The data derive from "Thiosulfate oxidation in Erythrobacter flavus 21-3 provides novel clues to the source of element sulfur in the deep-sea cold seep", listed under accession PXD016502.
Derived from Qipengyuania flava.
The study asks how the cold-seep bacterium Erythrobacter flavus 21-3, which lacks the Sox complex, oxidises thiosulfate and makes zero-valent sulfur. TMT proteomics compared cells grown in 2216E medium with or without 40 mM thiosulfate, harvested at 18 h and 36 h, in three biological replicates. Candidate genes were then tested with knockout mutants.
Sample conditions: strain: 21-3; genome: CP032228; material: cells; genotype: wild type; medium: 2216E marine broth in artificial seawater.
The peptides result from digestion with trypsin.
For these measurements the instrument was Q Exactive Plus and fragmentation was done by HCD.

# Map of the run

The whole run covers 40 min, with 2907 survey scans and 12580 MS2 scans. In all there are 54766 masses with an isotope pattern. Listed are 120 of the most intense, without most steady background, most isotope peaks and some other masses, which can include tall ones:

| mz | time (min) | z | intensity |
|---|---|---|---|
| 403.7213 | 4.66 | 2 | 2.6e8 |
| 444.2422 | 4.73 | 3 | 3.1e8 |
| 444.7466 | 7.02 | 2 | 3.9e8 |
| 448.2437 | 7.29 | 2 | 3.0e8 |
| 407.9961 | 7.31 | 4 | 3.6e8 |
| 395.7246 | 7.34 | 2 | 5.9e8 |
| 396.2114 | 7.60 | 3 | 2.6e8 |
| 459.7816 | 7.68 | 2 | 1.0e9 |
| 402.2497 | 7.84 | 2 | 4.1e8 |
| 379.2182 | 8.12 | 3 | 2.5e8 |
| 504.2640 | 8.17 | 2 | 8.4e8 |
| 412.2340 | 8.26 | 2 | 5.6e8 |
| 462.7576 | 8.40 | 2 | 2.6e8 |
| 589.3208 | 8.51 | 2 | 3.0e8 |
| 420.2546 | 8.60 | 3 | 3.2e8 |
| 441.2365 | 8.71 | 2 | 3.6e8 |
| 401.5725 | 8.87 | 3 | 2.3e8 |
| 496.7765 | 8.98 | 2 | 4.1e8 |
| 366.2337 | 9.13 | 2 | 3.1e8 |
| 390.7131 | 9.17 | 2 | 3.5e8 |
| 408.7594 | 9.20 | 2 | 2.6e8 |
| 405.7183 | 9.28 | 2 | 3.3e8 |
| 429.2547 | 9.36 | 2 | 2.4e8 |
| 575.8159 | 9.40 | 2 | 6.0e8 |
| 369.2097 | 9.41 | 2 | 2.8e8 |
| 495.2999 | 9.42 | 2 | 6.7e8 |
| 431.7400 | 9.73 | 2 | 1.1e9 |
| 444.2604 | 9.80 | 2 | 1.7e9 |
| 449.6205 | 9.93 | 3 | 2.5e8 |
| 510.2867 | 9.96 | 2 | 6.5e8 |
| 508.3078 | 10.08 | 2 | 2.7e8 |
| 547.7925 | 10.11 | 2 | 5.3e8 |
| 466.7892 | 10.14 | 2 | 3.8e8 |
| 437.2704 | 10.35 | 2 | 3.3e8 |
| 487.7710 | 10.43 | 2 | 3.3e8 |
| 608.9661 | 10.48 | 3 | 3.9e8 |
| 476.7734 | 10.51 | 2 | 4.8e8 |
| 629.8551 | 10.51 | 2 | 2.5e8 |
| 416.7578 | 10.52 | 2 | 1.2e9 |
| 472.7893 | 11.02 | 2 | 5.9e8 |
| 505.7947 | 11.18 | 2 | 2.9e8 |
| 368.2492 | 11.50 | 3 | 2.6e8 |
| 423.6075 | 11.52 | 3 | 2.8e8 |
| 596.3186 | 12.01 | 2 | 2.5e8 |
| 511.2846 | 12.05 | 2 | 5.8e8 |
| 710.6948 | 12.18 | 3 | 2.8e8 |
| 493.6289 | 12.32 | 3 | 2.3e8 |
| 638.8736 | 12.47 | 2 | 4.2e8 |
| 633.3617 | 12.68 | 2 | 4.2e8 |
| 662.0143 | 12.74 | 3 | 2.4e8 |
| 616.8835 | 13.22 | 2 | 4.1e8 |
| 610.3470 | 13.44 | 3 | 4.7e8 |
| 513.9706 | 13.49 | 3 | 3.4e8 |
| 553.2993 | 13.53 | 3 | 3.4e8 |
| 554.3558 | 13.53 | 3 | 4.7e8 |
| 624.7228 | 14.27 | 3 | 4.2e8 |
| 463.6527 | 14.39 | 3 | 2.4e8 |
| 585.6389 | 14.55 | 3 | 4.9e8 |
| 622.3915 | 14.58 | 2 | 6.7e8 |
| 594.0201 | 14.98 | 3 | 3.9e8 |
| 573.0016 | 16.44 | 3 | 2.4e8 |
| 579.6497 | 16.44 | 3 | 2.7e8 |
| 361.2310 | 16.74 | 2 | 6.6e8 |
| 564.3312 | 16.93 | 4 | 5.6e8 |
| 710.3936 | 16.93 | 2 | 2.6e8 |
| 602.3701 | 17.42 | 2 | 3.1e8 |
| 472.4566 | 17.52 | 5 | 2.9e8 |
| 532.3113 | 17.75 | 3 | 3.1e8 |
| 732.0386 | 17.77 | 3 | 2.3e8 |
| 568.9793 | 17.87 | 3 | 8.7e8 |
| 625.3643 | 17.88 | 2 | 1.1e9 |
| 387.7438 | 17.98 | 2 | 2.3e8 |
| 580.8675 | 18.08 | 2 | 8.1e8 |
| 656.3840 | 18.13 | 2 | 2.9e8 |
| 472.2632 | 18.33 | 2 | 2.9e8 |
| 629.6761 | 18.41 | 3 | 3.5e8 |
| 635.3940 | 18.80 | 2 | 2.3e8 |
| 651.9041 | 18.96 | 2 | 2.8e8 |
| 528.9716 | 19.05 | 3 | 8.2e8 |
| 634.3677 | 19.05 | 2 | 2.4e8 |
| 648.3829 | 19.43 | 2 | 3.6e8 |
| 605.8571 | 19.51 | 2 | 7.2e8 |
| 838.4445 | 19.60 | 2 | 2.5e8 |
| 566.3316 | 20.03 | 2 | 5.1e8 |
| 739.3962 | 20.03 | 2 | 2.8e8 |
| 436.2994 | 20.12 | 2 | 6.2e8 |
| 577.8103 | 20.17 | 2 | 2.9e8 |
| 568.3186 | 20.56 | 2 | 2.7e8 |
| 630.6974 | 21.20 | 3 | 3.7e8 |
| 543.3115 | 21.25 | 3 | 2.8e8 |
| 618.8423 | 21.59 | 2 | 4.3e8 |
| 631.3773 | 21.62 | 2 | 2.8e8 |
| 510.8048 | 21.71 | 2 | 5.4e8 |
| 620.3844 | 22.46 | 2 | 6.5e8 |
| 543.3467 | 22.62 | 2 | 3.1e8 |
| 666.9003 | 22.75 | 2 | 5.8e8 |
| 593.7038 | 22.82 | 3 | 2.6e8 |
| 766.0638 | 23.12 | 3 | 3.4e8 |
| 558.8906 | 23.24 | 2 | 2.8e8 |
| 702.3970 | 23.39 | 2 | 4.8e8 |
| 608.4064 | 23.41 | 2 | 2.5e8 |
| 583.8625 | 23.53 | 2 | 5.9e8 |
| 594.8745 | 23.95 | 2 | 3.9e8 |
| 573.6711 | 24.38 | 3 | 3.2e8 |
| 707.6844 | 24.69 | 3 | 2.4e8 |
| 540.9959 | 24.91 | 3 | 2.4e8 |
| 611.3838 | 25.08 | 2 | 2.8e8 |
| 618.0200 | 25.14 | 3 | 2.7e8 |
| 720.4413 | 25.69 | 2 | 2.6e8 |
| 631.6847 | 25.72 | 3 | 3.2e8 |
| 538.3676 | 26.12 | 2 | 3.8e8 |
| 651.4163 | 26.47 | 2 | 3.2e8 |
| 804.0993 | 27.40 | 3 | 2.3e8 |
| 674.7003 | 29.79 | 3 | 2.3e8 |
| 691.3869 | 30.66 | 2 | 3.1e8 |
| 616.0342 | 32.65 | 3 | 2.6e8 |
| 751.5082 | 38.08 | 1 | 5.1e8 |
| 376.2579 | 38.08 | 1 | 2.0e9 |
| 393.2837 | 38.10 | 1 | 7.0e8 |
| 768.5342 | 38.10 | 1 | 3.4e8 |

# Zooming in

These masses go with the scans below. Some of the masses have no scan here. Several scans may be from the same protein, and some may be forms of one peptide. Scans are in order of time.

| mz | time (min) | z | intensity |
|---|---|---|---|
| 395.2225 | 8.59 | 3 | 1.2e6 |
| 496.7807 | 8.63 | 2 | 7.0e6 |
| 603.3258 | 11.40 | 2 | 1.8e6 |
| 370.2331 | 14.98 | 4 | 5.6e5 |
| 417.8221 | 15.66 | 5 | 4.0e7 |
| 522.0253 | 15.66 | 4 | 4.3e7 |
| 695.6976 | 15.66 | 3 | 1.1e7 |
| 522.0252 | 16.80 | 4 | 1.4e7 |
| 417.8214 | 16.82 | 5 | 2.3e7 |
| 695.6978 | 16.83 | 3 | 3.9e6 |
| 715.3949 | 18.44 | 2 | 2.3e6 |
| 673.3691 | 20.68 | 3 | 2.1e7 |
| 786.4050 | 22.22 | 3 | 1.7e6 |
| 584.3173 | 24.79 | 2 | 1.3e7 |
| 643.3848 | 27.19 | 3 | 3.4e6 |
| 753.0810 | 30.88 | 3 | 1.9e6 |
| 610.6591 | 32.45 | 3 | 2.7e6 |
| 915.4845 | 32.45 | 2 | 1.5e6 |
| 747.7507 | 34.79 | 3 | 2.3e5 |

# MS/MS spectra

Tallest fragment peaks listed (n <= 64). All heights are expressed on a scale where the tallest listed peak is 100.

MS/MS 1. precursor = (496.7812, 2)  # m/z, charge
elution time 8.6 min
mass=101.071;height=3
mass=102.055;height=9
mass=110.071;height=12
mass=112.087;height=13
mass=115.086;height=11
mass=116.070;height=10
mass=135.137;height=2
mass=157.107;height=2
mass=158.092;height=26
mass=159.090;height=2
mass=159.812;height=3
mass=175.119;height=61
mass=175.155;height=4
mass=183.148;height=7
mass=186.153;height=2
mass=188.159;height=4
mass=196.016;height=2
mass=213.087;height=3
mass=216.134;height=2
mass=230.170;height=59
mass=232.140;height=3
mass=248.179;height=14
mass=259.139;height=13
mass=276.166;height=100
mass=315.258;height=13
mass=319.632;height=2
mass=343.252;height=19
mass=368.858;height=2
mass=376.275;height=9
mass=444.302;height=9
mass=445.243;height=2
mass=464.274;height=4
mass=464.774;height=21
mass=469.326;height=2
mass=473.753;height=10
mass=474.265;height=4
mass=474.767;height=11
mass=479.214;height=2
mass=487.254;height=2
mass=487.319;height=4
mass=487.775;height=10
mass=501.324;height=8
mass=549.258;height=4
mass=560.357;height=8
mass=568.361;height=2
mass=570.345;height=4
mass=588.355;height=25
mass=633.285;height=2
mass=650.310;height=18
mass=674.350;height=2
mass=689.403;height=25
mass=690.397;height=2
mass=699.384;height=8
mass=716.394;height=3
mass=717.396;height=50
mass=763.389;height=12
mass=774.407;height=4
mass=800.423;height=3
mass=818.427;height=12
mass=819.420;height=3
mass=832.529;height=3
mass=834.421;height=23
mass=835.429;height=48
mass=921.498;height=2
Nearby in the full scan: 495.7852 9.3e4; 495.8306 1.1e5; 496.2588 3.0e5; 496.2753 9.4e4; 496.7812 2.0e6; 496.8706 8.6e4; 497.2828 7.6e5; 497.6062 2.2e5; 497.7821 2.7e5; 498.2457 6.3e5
Candidate sequences:
1) (tmt)-LTGSETR: high
From: histidine kinase (EKJ_20450, A0A3T1CK12, Qipengyuania flava)
Assigned peaks: 175.119 [y1 +R] | 276.166 [y2 +T] | 549.258 [y5 +GSE] | 650.310 [y6 +T] | 343.252 [b1 +(tmt)-L] | 444.302 [b2 +T] | 501.324 [b3 +G] | 588.355 [b4 +S] | 717.396 [b5 +E] | 157.107 [y1-H2O] | 158.092 [y1-NH3] | 259.139 [y2-NH3] | 633.285 [y6-NH3] | 570.345 [b4-H2O] | 699.384 [b5-H2O] | 315.258 [a1] | 560.357 [a4] | 689.403 [a5] | 487.775 [precursor-H2O++] | 102.055 [immonium E] | 112.087 [immonium R-NH3] | 230.170 [intact tag]

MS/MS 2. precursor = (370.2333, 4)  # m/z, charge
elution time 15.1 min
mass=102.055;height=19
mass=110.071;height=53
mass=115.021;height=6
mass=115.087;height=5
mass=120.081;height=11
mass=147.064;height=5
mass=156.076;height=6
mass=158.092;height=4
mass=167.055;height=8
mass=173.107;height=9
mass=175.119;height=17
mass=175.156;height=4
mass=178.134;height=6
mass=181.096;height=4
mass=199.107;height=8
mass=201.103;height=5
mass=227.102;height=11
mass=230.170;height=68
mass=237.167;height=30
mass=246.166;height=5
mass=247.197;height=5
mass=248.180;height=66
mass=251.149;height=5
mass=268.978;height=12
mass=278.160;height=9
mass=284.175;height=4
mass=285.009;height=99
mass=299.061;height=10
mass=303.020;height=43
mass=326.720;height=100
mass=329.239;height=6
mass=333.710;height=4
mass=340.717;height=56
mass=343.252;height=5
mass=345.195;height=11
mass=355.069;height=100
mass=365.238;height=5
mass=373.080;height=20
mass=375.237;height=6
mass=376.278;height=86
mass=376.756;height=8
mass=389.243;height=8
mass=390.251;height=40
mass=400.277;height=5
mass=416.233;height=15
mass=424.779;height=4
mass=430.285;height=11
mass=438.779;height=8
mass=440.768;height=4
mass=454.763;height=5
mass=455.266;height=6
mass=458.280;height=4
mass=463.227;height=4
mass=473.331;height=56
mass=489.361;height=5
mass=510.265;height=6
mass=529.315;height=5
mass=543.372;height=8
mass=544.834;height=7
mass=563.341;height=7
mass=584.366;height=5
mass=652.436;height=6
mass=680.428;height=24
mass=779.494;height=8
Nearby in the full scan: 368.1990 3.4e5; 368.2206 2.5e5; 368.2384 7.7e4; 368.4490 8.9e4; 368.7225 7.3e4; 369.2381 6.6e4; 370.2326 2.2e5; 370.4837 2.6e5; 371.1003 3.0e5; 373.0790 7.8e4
Candidate sequences:
1) (tmt)-LSLHVPEPK(tmt): high
From: 2-oxoisovalerate dehydrogenase subunit alpha (D0Y83_09775, A0A5P6NCA2, Qipengyuania flava)
Assigned peaks: 376.278 [y1 +K(tmt)] | 473.331 [y2 +P] | 237.167 [y2++] | 343.252 [b1 +(tmt)-L] | 430.285 [b2 +S] | 543.372 [b3 +L] | 680.428 [b4 +H] | 340.717 [b4++] | 779.494 [b5 +V] | 390.251 [b5++] | 438.779 [b6++ +P] | 584.366 [y3-H2O] | 652.436 [a4] | 463.227 [int HVPE] | 102.055 [immonium E] | 110.071 [immonium H] | 230.170 [intact tag]

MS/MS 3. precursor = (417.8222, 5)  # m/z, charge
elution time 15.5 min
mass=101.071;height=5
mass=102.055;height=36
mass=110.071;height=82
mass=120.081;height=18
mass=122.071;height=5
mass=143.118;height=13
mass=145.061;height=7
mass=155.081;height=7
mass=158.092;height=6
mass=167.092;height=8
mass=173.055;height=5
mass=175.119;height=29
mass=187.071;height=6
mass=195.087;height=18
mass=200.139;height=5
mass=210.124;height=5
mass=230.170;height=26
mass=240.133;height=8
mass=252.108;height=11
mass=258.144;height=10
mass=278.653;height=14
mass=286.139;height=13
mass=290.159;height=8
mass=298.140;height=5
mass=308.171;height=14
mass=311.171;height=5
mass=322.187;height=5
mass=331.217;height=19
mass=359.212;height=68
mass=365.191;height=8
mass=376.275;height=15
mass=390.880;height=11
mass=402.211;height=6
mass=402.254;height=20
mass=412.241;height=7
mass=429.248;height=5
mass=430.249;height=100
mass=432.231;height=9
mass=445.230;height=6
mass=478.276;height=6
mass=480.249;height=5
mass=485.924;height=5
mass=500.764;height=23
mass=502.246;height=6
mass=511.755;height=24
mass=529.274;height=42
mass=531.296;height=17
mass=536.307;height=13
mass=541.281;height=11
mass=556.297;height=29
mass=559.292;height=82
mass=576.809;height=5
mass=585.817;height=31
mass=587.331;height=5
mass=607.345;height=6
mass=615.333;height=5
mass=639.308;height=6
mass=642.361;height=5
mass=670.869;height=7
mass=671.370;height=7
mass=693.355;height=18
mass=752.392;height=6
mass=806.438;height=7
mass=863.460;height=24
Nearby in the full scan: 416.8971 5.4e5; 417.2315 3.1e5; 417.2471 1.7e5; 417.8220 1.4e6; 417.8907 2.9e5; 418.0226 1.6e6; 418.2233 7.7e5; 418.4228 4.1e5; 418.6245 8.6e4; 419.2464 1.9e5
Candidate sequences:
1) (tmt)-EAEAN(deam)GILGHGLHHPFR: fairly high
From: 2-oxoisovalerate dehydrogenase subunit alpha (D0Y83_09775, A0A5P6NCA2, Qipengyuania flava)
Assigned peaks: 175.119 [y1 +R] | 322.187 [y2 +F] | 210.124 [y3++ +P] | 556.297 [y4 +H] | 278.653 [y4++] | 693.355 [y5 +H] | 806.438 [y6 +L] | 863.460 [y7 +G] | 432.231 [y7++] | 500.764 [y8++ +H] | 529.274 [y9++ +G] | 585.817 [y10++ +L] | 390.880 [y10+++] | 642.361 [y11++ +I] | 670.869 [y12++ +G] | 485.924 [y13+++ +N(deam)] | 359.212 [b1 +(tmt)-E] | 430.249 [b2 +A] | 559.292 [b3 +E] | 158.092 [y1-NH3] | 402.211 [y3-NH3] | 412.241 [b2-H2O] | 541.281 [b3-H2O] | 331.217 [a1] | 402.254 [a2] | 531.296 [a3] | 145.061 [int N(deam)G-CO] | 167.092 [int GH-CO] | 173.055 [int N(deam)G] | 187.071 [int AN(deam)] | 195.087 [int GH] | 252.108 [int GHG] | 286.139 [int N(deam)GI] | 308.171 [int LGH] | 365.191 [int LGHG] | 445.230 [int HGLH] | 102.055 [immonium E] | 110.071 [immonium H] | 120.081 [immonium F] | 230.170 [intact tag] | 671.370 [y12++ isotope]

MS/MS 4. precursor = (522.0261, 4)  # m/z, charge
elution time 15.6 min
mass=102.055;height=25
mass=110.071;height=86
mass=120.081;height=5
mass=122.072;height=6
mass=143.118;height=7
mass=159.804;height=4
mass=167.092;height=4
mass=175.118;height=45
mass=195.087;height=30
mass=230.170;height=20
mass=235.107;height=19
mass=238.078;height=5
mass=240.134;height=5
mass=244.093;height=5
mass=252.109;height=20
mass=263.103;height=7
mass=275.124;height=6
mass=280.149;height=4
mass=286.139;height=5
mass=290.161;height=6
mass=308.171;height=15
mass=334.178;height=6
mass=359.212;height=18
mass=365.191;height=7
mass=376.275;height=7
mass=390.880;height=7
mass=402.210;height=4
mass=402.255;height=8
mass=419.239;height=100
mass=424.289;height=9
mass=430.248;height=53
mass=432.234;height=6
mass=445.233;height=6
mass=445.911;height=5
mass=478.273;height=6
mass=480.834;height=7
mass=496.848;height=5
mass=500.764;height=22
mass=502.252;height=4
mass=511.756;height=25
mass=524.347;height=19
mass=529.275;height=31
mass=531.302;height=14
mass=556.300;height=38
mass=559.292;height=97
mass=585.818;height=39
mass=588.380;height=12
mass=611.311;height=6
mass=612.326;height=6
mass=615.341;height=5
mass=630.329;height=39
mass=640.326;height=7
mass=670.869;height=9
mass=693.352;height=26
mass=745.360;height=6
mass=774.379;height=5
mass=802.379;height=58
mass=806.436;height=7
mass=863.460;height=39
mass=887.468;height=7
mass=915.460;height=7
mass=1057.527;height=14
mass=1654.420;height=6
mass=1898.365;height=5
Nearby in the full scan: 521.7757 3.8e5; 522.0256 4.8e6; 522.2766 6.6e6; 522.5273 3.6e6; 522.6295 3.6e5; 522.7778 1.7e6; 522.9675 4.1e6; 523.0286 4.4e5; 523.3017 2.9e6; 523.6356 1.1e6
Same neutral mass as scan 3, in a different charge state and at about the same time. Shared peaks include that scan's y6, y7, y7++, y8++, y9++, y10++, y10+++ and y12++.
Candidate sequences:
1) (tmt)-EAEAN(deam)GILGHGLHHPFR: high
From: 2-oxoisovalerate dehydrogenase subunit alpha (D0Y83_09775, A0A5P6NCA2, Qipengyuania flava)
Assigned peaks: 175.118 [y1 +R] | 419.239 [y3 +PF] | 556.300 [y4 +H] | 693.352 [y5 +H] | 806.436 [y6 +L] | 863.460 [y7 +G] | 432.234 [y7++] | 500.764 [y8++ +H] | 334.178 [y8+++] | 529.275 [y9++ +G] | 585.818 [y10++ +L] | 390.880 [y10+++] | 670.869 [y12++ +GI] | 359.212 [b1 +(tmt)-E] | 430.248 [b2 +A] | 559.292 [b3 +E] | 630.329 [b4 +A] | 745.360 [b5 +N(deam)] | 802.379 [b6 +G] | 915.460 [b7 +I] | 640.326 [b11++] | 402.210 [y3-NH3] | 402.255 [a2] | 531.302 [a3] | 774.379 [a6] | 887.468 [a7] | 167.092 [int GH-CO] | 195.087 [int GH] | 244.093 [int AN(deam)G] | 252.109 [int GHG] | 275.124 [int HH] | 286.139 [int N(deam)GI] | 308.171 [int LGH] | 365.191 [int LGHG] | 445.233 [int HGLH] | 102.055 [immonium E] | 110.071 [immonium H] | 120.081 [immonium F] | 230.170 [intact tag]

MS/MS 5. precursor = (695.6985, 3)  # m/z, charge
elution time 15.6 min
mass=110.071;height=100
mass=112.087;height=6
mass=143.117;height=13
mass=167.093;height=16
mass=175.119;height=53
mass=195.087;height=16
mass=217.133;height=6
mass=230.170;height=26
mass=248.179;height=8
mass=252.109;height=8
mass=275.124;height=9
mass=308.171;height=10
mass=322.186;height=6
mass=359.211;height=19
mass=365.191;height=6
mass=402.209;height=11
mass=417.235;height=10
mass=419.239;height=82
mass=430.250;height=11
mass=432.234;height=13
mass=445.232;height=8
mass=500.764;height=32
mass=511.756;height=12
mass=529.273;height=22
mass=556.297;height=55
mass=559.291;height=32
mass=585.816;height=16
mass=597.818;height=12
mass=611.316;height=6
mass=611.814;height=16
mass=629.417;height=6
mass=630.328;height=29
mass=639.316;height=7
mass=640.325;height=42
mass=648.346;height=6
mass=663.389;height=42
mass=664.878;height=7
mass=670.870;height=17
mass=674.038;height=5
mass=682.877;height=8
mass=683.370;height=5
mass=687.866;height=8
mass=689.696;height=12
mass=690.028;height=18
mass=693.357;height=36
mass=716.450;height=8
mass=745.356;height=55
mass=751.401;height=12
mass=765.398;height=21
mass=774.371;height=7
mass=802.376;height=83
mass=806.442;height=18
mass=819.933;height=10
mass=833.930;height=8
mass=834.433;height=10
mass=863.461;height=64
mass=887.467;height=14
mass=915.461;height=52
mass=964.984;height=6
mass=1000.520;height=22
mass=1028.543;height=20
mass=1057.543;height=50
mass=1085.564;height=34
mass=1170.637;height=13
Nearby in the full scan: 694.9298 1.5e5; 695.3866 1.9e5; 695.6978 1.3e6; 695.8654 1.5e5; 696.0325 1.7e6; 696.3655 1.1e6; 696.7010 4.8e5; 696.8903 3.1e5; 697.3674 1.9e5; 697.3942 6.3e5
Same neutral mass as scan 3, in a different charge state and at about the same time. Shared peaks include that scan's y5, y6, y7, y7++, y8++, y9++, y10++ and y12++.
Candidate sequences:
1) (tmt)-EAEAN(deam)GILGHGLHHPFR: high
From: 2-oxoisovalerate dehydrogenase subunit alpha (D0Y83_09775, A0A5P6NCA2, Qipengyuania flava)
Assigned peaks: 175.119 [y1 +R] | 322.186 [y2 +F] | 419.239 [y3 +P] | 556.297 [y4 +H] | 693.357 [y5 +H] | 806.442 [y6 +L] | 863.461 [y7 +G] | 432.234 [y7++] | 1000.520 [y8 +H] | 500.764 [y8++] | 1057.543 [y9 +G] | 529.273 [y9++] | 585.816 [y10++ +L] | 670.870 [y12++ +GI] | 359.211 [b1 +(tmt)-E] | 430.250 [b2 +A] | 559.291 [b3 +E] | 630.328 [b4 +A] | 745.356 [b5 +N(deam)] | 802.376 [b6 +G] | 915.461 [b7 +I] | 1028.543 [b8 +L] | 1085.564 [b9 +G] | 611.814 [b10++ +H] | 640.325 [b11++ +G] | 765.398 [b13++ +LH] | 833.930 [b14++ +H] | 402.209 [y3-NH3] | 687.866 [b12-H2O++] | 887.467 [a7] | 689.696 [precursor-H2O+++] | 690.028 [precursor-NH3+++] | 167.093 [int GH-CO] | 195.087 [int GH] | 252.109 [int GHG] | 275.124 [int HH] | 308.171 [int LGH] | 365.191 [int LGHG] | 445.232 [int HGLH] | 110.071 [immonium H] | 112.087 [immonium R-NH3] | 230.170 [intact tag] | 834.433 [b14++ isotope]

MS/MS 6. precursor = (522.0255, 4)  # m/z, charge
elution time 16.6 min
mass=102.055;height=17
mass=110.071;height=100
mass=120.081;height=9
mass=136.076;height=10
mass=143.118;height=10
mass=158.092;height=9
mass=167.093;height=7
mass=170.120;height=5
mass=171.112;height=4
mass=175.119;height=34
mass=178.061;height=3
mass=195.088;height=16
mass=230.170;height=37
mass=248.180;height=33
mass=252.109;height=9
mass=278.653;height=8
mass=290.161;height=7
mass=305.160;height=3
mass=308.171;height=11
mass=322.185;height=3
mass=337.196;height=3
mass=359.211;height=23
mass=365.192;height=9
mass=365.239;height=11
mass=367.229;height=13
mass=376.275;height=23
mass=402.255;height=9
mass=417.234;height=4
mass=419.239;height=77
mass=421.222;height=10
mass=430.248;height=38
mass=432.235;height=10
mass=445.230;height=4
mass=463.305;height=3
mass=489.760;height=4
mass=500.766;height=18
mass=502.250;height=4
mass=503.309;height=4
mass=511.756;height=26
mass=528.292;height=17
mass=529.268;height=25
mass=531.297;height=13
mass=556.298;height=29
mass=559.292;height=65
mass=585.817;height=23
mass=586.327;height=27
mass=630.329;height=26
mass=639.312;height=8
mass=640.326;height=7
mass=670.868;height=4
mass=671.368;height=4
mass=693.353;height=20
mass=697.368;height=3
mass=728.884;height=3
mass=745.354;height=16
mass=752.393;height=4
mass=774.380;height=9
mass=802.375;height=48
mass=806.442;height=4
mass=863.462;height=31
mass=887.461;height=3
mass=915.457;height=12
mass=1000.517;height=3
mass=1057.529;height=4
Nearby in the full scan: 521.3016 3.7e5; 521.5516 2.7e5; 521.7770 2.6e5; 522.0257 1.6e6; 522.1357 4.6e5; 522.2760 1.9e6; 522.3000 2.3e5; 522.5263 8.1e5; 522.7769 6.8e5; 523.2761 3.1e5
Same neutral mass as scan 5, at another charge. Shared peaks include that scan's y6, y7, y7++, y8, y8++, y9++, y10++ and y12++.
Candidate sequences:
1) (tmt)-EAEAN(deam)GILGHGLHHPFR: high
From: 2-oxoisovalerate dehydrogenase subunit alpha (D0Y83_09775, A0A5P6NCA2, Qipengyuania flava)
Assigned peaks: 175.119 [y1 +R] | 322.185 [y2 +F] | 419.239 [y3 +P] | 556.298 [y4 +H] | 278.653 [y4++] | 693.353 [y5 +H] | 806.442 [y6 +L] | 863.462 [y7 +G] | 432.235 [y7++] | 1000.517 [y8 +H] | 500.766 [y8++] | 529.268 [y9++ +G] | 585.817 [y10++ +L] | 670.868 [y12++ +GI] | 359.211 [b1 +(tmt)-E] | 430.248 [b2 +A] | 559.292 [b3 +E] | 630.329 [b4 +A] | 745.354 [b5 +N(deam)] | 802.375 [b6 +G] | 915.457 [b7 +I] | 640.326 [b11++] | 158.092 [y1-NH3] | 305.160 [y2-NH3] | 402.255 [a2] | 531.297 [a3] | 774.380 [a6] | 887.461 [a7] | 143.118 [int GI-CO] | 167.093 [int GH-CO] | 171.112 [int GI] | 195.088 [int GH] | 252.109 [int GHG] | 308.171 [int LGH] | 365.192 [int LGHG] | 445.230 [int HGLH] | 102.055 [immonium E] | 110.071 [immonium H] | 120.081 [immonium F] | 230.170 [intact tag] | 671.368 [y12++ isotope]

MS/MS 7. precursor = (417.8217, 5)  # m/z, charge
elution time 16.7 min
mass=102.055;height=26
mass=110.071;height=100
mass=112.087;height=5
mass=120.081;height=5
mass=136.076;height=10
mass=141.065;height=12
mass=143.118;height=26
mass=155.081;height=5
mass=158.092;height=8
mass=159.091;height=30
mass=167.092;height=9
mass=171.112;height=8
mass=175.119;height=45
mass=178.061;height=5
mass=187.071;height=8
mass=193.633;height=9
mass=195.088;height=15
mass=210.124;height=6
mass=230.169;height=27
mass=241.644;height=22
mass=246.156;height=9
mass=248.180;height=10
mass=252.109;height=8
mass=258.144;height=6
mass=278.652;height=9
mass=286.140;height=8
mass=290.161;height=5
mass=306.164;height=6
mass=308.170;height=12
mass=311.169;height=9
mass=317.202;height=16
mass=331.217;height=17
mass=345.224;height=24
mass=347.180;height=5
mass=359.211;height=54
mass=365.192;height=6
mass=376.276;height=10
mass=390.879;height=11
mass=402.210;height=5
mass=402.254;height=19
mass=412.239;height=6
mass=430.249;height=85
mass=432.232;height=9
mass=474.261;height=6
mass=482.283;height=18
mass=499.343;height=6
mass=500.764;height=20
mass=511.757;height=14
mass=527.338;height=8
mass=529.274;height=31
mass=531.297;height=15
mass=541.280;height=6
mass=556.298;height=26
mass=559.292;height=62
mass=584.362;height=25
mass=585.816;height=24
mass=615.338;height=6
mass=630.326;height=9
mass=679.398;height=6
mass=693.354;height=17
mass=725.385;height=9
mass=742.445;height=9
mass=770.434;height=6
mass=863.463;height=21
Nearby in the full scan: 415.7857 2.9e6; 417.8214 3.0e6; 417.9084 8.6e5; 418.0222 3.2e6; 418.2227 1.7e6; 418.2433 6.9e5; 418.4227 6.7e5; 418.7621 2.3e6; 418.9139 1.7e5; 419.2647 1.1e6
Same neutral mass as scan 6, in a different charge state and at about the same time. Shared peaks include that scan's y4, y4++, y5, y7, y7++, y8++, y9++ and y10++.
Candidate sequences:
1) (tmt)-EAEAN(deam)GILGHGLHHPFR: fairly high
From: 2-oxoisovalerate dehydrogenase subunit alpha (D0Y83_09775, A0A5P6NCA2, Qipengyuania flava)
Assigned peaks: 175.119 [y1 +R] | 210.124 [y3++ +PF] | 556.298 [y4 +H] | 278.652 [y4++] | 693.354 [y5 +H] | 347.180 [y5++] | 863.463 [y7 +GL] | 432.232 [y7++] | 500.764 [y8++ +H] | 529.274 [y9++ +G] | 585.816 [y10++ +L] | 390.879 [y10+++] | 306.164 [y14^5] | 359.211 [b1 +(tmt)-E] | 430.249 [b2 +A] | 559.292 [b3 +E] | 630.326 [b4 +A] | 158.092 [y1-NH3] | 402.210 [y3-NH3] | 412.239 [b2-H2O] | 541.280 [b3-H2O] | 331.217 [a1] | 402.254 [a2] | 531.297 [a3] | 143.118 [int GI-CO] | 167.092 [int GH-CO] | 171.112 [int GI] | 187.071 [int AN(deam)] | 195.088 [int GH] | 252.109 [int GHG] | 286.140 [int N(deam)GI] | 308.170 [int LGH] | 365.192 [int LGHG] | 102.055 [immonium E] | 110.071 [immonium H] | 112.087 [immonium R-NH3] | 120.081 [immonium F] | 230.169 [intact tag]

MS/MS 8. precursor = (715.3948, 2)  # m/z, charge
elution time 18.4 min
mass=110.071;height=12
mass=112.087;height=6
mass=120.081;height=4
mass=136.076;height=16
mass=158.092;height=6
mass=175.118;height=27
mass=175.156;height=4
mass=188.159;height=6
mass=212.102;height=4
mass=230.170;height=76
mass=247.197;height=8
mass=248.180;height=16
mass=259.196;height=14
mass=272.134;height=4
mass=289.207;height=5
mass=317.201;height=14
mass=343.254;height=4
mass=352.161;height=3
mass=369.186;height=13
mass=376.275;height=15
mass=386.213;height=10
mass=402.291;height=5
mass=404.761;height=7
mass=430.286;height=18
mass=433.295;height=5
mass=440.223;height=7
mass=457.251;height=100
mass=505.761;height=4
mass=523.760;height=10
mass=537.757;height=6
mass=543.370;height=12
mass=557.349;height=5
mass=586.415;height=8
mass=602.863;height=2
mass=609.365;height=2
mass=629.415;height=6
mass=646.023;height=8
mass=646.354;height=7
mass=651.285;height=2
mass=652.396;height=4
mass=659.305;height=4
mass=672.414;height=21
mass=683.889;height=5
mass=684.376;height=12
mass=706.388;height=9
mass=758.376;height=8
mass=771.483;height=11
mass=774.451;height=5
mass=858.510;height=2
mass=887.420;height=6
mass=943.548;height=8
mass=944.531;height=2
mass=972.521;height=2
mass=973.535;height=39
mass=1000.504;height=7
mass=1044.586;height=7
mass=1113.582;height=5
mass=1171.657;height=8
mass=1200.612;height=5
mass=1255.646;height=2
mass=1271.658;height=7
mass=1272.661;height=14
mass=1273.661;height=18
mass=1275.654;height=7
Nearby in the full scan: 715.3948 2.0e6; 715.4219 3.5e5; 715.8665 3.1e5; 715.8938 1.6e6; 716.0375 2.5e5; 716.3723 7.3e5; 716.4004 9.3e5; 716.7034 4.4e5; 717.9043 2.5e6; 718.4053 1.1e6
Candidate sequences:
1) (tmt)-SLLEVSDAPNR: high
From: MerR family transcriptional regulator (D0Y83_08905, A0A222EVH9, Qipengyuania flava)
Assigned peaks: 175.118 [y1 +R] | 386.213 [y3 +PN] | 457.251 [y4 +A] | 659.305 [y6 +SD] | 758.376 [y7 +V] | 887.420 [y8 +E] | 1000.504 [y9 +L] | 1113.582 [y10 +L] | 317.201 [b1 +(tmt)-S] | 430.286 [b2 +L] | 543.370 [b3 +L] | 672.414 [b4 +E] | 771.483 [b5 +V] | 858.510 [b6 +S] | 973.535 [b7 +D] | 1044.586 [b8 +A] | 158.092 [y1-NH3] | 272.134 [y2-NH3] | 369.186 [y3-NH3] | 440.223 [y4-NH3] | 289.207 [a1] | 402.291 [a2] | 706.388 [precursor-H2O++] | 212.102 [int PN] | 112.087 [immonium R-NH3] | 230.170 [intact tag]

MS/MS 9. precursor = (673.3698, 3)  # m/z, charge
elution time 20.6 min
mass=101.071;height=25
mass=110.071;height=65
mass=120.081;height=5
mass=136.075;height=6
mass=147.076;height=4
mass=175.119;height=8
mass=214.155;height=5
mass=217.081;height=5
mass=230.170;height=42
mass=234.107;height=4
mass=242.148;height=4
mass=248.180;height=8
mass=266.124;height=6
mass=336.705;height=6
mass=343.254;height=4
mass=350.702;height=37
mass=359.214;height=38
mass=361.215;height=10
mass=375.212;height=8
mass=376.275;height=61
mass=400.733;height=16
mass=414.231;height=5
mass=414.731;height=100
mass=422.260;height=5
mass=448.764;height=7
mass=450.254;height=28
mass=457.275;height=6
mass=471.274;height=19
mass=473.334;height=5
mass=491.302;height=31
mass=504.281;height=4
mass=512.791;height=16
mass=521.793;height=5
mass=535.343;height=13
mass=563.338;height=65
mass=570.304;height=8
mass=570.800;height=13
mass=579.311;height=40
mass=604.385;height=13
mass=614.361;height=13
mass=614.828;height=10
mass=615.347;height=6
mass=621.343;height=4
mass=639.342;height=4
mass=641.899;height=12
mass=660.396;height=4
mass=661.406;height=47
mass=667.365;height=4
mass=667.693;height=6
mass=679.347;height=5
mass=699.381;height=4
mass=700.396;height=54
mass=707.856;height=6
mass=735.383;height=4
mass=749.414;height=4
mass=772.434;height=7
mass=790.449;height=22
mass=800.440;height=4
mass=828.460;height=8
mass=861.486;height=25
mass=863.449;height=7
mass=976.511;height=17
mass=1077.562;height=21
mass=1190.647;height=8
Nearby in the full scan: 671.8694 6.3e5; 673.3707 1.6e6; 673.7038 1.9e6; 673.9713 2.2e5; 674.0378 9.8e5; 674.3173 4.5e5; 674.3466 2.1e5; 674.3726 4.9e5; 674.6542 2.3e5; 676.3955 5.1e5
Candidate sequences:
1) (tmt)-GYIHQLTDAEGLDK(tmt): high
From: Tyrosine--tRNA ligase (tyrS, A0A3T1CIP8, Qipengyuania flava)
Assigned peaks: 376.275 [y1 +K(tmt)] | 491.302 [y2 +D] | 604.385 [y3 +L] | 661.406 [y4 +G] | 790.449 [y5 +E] | 861.486 [y6 +A] | 976.511 [y7 +D] | 1077.562 [y8 +T] | 1190.647 [y9 +L] | 450.254 [b2 +(tmt)-GY] | 563.338 [b3 +I] | 700.396 [b4 +H] | 350.702 [b4++] | 828.460 [b5 +Q] | 414.731 [b5++] | 471.274 [b6++ +L] | 521.793 [b7++ +T] | 579.311 [b8++ +D] | 614.828 [b9++ +A] | 679.347 [b10++ +E] | 707.856 [b11++ +G] | 772.434 [y5-H2O] | 512.791 [b7-H2O++] | 570.304 [b8-H2O++] | 570.800 [b8-NH3++] | 422.260 [a2] | 535.343 [a3] | 667.365 [precursor-H2O+++] | 667.693 [precursor-NH3+++] | 214.155 [int QL-CO] | 217.081 [int TD] | 242.148 [int QL] | 266.124 [int HQ] | 101.071 [immonium Q] | 110.071 [immonium H] | 136.075 [immonium Y] | 230.170 [intact tag]

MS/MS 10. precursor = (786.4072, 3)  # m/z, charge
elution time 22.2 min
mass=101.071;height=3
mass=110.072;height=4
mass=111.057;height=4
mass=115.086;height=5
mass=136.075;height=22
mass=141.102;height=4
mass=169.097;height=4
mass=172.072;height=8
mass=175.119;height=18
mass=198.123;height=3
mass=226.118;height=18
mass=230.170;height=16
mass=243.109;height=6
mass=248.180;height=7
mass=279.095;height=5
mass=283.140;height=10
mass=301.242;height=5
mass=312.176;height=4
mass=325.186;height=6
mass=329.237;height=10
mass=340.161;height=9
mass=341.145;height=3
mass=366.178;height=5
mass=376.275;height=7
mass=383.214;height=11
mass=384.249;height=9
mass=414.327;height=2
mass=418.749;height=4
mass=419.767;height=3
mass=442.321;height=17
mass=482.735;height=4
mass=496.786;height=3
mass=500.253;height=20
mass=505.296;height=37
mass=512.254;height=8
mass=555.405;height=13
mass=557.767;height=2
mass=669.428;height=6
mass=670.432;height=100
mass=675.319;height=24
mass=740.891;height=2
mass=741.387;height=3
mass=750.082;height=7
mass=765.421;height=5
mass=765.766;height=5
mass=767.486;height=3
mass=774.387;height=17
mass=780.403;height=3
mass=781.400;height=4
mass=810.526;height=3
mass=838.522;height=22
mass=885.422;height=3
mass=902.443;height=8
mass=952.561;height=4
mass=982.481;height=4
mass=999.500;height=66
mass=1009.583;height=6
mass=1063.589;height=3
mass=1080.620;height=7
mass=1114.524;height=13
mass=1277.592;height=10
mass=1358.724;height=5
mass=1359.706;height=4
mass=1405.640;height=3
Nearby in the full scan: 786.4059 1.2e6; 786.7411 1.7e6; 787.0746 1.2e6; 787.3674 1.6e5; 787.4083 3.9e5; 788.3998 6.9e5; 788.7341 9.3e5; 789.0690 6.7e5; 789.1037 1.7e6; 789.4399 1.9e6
Candidate sequences:
1) (tmt)-VILDPANGAYDPQVYEAHR: high
From: LexA repressor (lexA, A0A3T1CIY3, Qipengyuania flava)
Assigned peaks: 175.119 [y1 +R] | 312.176 [y2 +H] | 383.214 [y3 +A] | 512.254 [y4 +E] | 675.319 [y5 +Y] | 774.387 [y6 +V] | 902.443 [y7 +Q] | 999.500 [y8 +P] | 500.253 [y8++] | 1114.524 [y9 +D] | 557.767 [y9++] | 1277.592 [y10 +Y] | 1405.640 [y12 +GA] | 329.237 [b1 +(tmt)-V] | 442.321 [b2 +I] | 555.405 [b3 +L] | 670.432 [b4 +D] | 767.486 [b5 +P] | 838.522 [b6 +A] | 952.561 [b7 +N] | 1009.583 [b8 +G] | 1080.620 [b9 +A] | 1358.724 [b11 +YD] | 885.422 [y7-NH3] | 982.481 [y8-NH3] | 1063.589 [b9-NH3] | 301.242 [a1] | 414.327 [a2] | 810.526 [a6] | 780.403 [precursor-H2O+++] | 141.102 [int PA-CO] | 169.097 [int PA] | 172.072 [int NG] | 198.123 [int PQ-CO] | 226.118 [int PQ] | 243.109 [int ANG] | 279.095 [int YD] | 283.140 [int PAN] | 325.186 [int PQV] | 340.161 [int PANG] | 341.145 [int DPQ] | 101.071 [immonium Q] | 110.072 [immonium H] | 136.075 [immonium Y] | 230.170 [intact tag]

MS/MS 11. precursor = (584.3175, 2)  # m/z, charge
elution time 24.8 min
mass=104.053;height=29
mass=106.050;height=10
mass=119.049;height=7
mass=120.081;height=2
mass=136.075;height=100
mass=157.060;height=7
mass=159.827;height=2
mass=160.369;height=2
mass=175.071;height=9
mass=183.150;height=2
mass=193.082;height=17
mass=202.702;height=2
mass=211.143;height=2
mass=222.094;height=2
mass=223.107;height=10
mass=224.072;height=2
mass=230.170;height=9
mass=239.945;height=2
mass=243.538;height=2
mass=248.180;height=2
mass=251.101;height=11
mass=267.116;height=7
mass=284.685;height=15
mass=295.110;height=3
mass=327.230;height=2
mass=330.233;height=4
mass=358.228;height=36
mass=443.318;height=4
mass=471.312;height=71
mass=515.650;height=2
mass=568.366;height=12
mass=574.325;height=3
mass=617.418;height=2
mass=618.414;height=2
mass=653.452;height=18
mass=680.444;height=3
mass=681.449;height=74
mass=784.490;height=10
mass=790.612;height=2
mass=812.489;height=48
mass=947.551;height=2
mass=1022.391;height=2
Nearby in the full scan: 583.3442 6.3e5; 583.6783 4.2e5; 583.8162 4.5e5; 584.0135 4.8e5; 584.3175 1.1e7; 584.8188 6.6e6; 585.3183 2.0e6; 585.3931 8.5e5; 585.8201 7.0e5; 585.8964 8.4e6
Candidate sequences:
1) (tmt)-QLPIMYSS: high
From: 2-oxoisovalerate dehydrogenase subunit alpha (D0Y83_09775, A0A5P6NCA2, Qipengyuania flava)
Assigned peaks: 106.050 [y1 +S] | 193.082 [y2 +S] | 358.228 [b1 +(tmt)-Q] | 471.312 [b2 +L] | 568.366 [b3 +P] | 681.449 [b4 +I] | 812.489 [b5 +M] | 175.071 [y2-H2O] | 330.233 [a1] | 443.318 [a2] | 653.452 [a4] | 784.490 [a5] | 183.150 [int LP-CO] | 211.143 [int LP] | 223.107 [int YS-CO] | 251.101 [int YS] | 267.116 [int MY-CO] | 295.110 [int MY] | 104.053 [immonium M] | 136.075 [immonium Y] | 230.170 [intact tag]

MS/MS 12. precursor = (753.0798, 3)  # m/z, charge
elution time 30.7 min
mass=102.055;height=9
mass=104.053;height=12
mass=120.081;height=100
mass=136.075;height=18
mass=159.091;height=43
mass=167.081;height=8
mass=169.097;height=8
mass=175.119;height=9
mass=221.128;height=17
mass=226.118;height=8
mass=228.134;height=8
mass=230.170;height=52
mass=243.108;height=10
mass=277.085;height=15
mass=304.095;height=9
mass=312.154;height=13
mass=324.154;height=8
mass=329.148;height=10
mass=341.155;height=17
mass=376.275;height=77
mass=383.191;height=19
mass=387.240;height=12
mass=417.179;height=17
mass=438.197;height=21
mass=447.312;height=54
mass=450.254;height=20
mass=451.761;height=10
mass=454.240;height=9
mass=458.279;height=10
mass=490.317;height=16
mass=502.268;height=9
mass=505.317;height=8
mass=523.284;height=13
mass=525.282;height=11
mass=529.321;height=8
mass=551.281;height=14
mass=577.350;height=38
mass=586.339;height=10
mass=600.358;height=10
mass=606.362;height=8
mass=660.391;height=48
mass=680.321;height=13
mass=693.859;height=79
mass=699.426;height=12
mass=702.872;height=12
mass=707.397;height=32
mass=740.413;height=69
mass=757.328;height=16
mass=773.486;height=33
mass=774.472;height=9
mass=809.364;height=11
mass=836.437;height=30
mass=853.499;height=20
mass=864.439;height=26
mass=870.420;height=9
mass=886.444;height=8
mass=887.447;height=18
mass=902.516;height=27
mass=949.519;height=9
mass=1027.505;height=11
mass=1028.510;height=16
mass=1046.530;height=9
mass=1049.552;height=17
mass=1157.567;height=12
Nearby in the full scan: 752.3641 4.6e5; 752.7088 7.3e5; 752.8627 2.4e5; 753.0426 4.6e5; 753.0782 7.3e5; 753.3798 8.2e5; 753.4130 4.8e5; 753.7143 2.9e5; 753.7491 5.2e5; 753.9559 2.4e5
Candidate sequences:
1) (tmt)-GYPLIEM(ox)INQIYSNK(tmt): high
From: 2-oxoisovalerate dehydrogenase subunit alpha (D0Y83_09775, A0A5P6NCA2, Qipengyuania flava)
Assigned peaks: 376.275 [y1 +K(tmt)] | 490.317 [y2 +N] | 577.350 [y3 +S] | 740.413 [y4 +Y] | 853.499 [y5 +I] | 450.254 [b2 +(tmt)-GY] | 660.391 [b4 +PL] | 902.516 [b6 +IE] | 1049.552 [b7 +M(ox)] | 102.055 [immonium E] | 104.053 [immonium M] | 136.075 [immonium Y] | 230.170 [intact tag]

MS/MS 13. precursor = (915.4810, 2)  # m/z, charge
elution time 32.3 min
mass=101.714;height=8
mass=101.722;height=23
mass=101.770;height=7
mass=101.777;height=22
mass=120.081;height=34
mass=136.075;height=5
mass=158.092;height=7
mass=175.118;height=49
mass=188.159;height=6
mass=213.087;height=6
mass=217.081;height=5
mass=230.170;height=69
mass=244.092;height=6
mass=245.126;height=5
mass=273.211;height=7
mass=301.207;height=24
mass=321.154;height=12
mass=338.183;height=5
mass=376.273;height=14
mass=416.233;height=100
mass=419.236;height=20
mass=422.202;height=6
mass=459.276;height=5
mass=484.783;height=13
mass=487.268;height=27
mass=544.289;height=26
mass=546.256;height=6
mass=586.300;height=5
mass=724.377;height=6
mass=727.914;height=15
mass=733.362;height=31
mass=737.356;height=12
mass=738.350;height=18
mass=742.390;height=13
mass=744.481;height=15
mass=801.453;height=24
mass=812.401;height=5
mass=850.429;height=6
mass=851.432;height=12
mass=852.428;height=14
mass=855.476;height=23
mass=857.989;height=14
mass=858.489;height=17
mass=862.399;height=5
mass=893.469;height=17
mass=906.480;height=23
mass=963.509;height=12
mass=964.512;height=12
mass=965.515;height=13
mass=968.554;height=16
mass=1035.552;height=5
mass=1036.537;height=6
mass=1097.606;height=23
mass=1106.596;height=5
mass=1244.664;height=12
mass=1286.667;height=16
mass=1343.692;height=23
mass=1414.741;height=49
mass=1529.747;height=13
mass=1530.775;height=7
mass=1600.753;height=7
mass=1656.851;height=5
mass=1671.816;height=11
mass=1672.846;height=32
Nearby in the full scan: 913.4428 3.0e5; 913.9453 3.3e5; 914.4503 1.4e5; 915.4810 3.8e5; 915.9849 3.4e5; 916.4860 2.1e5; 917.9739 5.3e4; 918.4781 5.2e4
Candidate sequences:
1) (tmt)-AN(deam)AGPTLIEFFTYR: high
From: 2-oxoisovalerate dehydrogenase subunit alpha (D0Y83_09775, A0A5P6NCA2, Qipengyuania flava)
Assigned peaks: 175.118 [y1 +R] | 338.183 [y2 +Y] | 586.300 [y4 +FT] | 733.362 [y5 +F] | 862.399 [y6 +E] | 1286.667 [y10] | 1343.692 [y11 +G] | 1414.741 [y12 +A] | 1529.747 [y13 +N(deam)] | 301.207 [b1 +(tmt)-A] | 416.233 [b2 +N(deam)] | 487.268 [b3 +A] | 544.289 [b4 +G] | 742.390 [b6 +PT] | 855.476 [b7 +L] | 968.554 [b8 +I] | 1097.606 [b9 +E] | 1244.664 [b10 +F] | 158.092 [y1-NH3] | 321.154 [y2-NH3] | 422.202 [y3-NH3] | 724.377 [b6-H2O] | 273.211 [a1] | 459.276 [a3] | 906.480 [precursor-H2O++] | 244.092 [int N(deam)AG] | 120.081 [immonium F] | 136.075 [immonium Y] | 230.170 [intact tag]

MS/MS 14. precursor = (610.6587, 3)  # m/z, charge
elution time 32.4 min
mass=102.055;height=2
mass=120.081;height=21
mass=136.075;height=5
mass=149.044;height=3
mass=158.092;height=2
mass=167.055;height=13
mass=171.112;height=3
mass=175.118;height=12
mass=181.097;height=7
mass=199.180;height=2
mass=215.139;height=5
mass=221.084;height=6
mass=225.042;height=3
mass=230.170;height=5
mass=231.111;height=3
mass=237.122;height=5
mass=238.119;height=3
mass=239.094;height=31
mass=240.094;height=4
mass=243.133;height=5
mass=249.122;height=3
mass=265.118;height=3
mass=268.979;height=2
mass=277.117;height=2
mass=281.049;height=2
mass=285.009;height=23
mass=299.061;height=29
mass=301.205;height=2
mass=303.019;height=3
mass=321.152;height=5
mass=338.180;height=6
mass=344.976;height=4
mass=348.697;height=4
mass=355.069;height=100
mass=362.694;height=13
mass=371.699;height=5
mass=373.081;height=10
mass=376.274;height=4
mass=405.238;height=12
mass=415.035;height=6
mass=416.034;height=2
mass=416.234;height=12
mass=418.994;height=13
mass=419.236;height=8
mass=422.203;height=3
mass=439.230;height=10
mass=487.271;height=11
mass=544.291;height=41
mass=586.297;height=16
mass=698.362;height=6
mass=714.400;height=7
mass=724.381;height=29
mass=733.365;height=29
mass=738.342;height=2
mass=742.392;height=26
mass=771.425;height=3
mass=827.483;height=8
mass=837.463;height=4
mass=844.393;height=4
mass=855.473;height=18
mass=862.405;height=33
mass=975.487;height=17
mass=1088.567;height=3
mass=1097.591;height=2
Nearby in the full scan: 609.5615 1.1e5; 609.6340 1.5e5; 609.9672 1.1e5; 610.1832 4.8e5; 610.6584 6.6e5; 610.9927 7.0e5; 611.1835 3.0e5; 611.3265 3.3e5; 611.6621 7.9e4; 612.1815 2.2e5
Same neutral mass as scan 13, at another charge and at about the same time. Shared peaks include that scan's b6, b7, b9, y1, y2, y4, y5 and y6.
Candidate sequences:
1) (tmt)-AN(deam)AGPTLIEFFTYR: high
From: 2-oxoisovalerate dehydrogenase subunit alpha (D0Y83_09775, A0A5P6NCA2, Qipengyuania flava)
Assigned peaks: 175.118 [y1 +R] | 338.180 [y2 +Y] | 439.230 [y3 +T] | 586.297 [y4 +F] | 733.365 [y5 +F] | 862.405 [y6 +E] | 975.487 [y7 +I] | 1088.567 [y8 +L] | 301.205 [b1 +(tmt)-A] | 416.234 [b2 +N(deam)] | 487.271 [b3 +A] | 544.291 [b4 +G] | 742.392 [b6 +PT] | 855.473 [b7 +L] | 1097.591 [b9 +IE] | 158.092 [y1-NH3] | 321.152 [y2-NH3] | 422.203 [y3-NH3] | 844.393 [y6-H2O] | 724.381 [b6-H2O] | 837.463 [b7-H2O] | 714.400 [a6] | 827.483 [a7] | 215.139 [int TL] | 231.111 [int FT-H2O] | 237.122 [int TY-CO] | 243.133 [int IE] | 249.122 [int FT] | 265.118 [int TY] | 277.117 [int EF] | 102.055 [immonium E] | 120.081 [immonium F] | 136.075 [immonium Y] | 230.170 [intact tag]

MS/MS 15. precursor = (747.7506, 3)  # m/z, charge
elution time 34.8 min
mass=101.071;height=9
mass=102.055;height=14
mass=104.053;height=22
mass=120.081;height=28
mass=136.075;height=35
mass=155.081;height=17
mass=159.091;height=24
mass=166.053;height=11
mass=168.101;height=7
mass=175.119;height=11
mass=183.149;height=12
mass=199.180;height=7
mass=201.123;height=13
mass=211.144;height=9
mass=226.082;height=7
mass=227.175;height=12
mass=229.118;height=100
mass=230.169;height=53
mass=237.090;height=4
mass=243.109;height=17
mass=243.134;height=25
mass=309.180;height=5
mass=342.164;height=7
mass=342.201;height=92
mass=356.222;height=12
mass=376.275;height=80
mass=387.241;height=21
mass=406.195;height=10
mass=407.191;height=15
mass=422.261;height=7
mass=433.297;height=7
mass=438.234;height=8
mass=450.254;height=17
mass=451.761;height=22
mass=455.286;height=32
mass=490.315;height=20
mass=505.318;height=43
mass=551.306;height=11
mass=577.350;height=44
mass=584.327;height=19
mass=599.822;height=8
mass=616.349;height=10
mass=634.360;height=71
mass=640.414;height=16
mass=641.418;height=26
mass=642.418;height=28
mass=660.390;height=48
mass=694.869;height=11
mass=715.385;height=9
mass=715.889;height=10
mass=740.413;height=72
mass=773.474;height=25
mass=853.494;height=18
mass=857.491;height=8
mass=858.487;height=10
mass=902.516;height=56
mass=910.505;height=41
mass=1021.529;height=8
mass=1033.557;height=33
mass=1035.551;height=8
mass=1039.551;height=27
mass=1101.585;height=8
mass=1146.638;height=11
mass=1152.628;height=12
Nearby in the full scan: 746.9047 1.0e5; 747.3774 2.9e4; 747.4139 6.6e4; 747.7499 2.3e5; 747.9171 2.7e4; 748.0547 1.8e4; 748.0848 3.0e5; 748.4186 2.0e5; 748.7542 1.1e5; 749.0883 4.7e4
Compared with scan 12, the neutral mass is about 15.99 Da lighter. The peaks in common include that scan's b2, b4, b6, y1, y2, y3, y4 and y5. Shifted by that mass: scan 12's b7 to 1033.557.
Candidate sequences:
1) (tmt)-GYPLIEMINQIYSNK(tmt): high
From: 2-oxoisovalerate dehydrogenase subunit alpha (D0Y83_09775, A0A5P6NCA2, Qipengyuania flava)
Assigned peaks: 376.275 [y1 +K(tmt)] | 490.315 [y2 +N] | 577.350 [y3 +S] | 740.413 [y4 +Y] | 853.494 [y5 +I] | 450.254 [b2 +(tmt)-GY] | 660.390 [b4 +PL] | 773.474 [b5 +I] | 902.516 [b6 +E] | 1033.557 [b7 +M] | 1146.638 [b8 +I] | 422.261 [a2] | 101.071 [immonium Q] | 102.055 [immonium E] | 104.053 [immonium M] | 136.075 [immonium Y] | 230.169 [intact tag]

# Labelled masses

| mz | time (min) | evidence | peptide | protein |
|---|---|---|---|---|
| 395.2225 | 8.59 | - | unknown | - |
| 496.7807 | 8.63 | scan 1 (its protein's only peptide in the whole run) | (tmt)-LTGSETR | histidine kinase (A0A3T1CK12) (rests on one peptide) |
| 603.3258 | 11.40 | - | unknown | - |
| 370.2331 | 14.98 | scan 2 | (tmt)-LSLHVPEPK(tmt) | 2-oxoisovalerate dehydrogenase subunit alpha (A0A5P6NCA2) |
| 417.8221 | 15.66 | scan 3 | (tmt)-EAEAN(deam)GILGHGLHHPFR | 2-oxoisovalerate dehydrogenase subunit alpha (A0A5P6NCA2) |
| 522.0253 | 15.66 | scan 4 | (tmt)-EAEAN(deam)GILGHGLHHPFR | 2-oxoisovalerate dehydrogenase subunit alpha (A0A5P6NCA2) |
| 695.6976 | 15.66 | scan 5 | (tmt)-EAEAN(deam)GILGHGLHHPFR | 2-oxoisovalerate dehydrogenase subunit alpha (A0A5P6NCA2) |
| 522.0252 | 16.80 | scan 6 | (tmt)-EAEAN(deam)GILGHGLHHPFR | 2-oxoisovalerate dehydrogenase subunit alpha (A0A5P6NCA2) |
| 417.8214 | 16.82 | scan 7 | (tmt)-EAEAN(deam)GILGHGLHHPFR | 2-oxoisovalerate dehydrogenase subunit alpha (A0A5P6NCA2) |
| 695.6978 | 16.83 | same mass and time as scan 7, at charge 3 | (tmt)-EAEAN(deam)GILGHGLHHPFR | 2-oxoisovalerate dehydrogenase subunit alpha (A0A5P6NCA2) |
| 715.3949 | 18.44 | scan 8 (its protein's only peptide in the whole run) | (tmt)-SLLEVSDAPNR | MerR family transcriptional regulator (A0A222EVH9) (rests on one peptide) |
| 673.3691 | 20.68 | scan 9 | (tmt)-GYIHQLTDAEGLDK(tmt) | tyrS |
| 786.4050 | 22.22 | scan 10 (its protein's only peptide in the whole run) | (tmt)-VILDPANGAYDPQVYEAHR | lexA (rests on one peptide) |
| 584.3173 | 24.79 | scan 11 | (tmt)-QLPIMYSS | 2-oxoisovalerate dehydrogenase subunit alpha (A0A5P6NCA2) |
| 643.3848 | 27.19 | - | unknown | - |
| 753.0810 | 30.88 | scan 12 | (tmt)-GYPLIEM(ox)INQIYSNK(tmt) | 2-oxoisovalerate dehydrogenase subunit alpha (A0A5P6NCA2) |
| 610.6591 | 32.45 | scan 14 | (tmt)-AN(deam)AGPTLIEFFTYR | 2-oxoisovalerate dehydrogenase subunit alpha (A0A5P6NCA2) |
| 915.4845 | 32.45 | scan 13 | (tmt)-AN(deam)AGPTLIEFFTYR | 2-oxoisovalerate dehydrogenase subunit alpha (A0A5P6NCA2) |
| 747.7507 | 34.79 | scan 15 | (tmt)-GYPLIEMINQIYSNK(tmt) | 2-oxoisovalerate dehydrogenase subunit alpha (A0A5P6NCA2) |

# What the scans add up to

- Scans 2, 3, 4, 5, 6, 7, 11, 12, 13, 14 and 15: 5 peptides of 2-oxoisovalerate dehydrogenase subunit alpha (D0Y83_09775, A0A5P6NCA2, Qipengyuania flava). These scans cover residues 18-26, 154-168, 176-183, 306-319 and 382-398 of its 434 residues.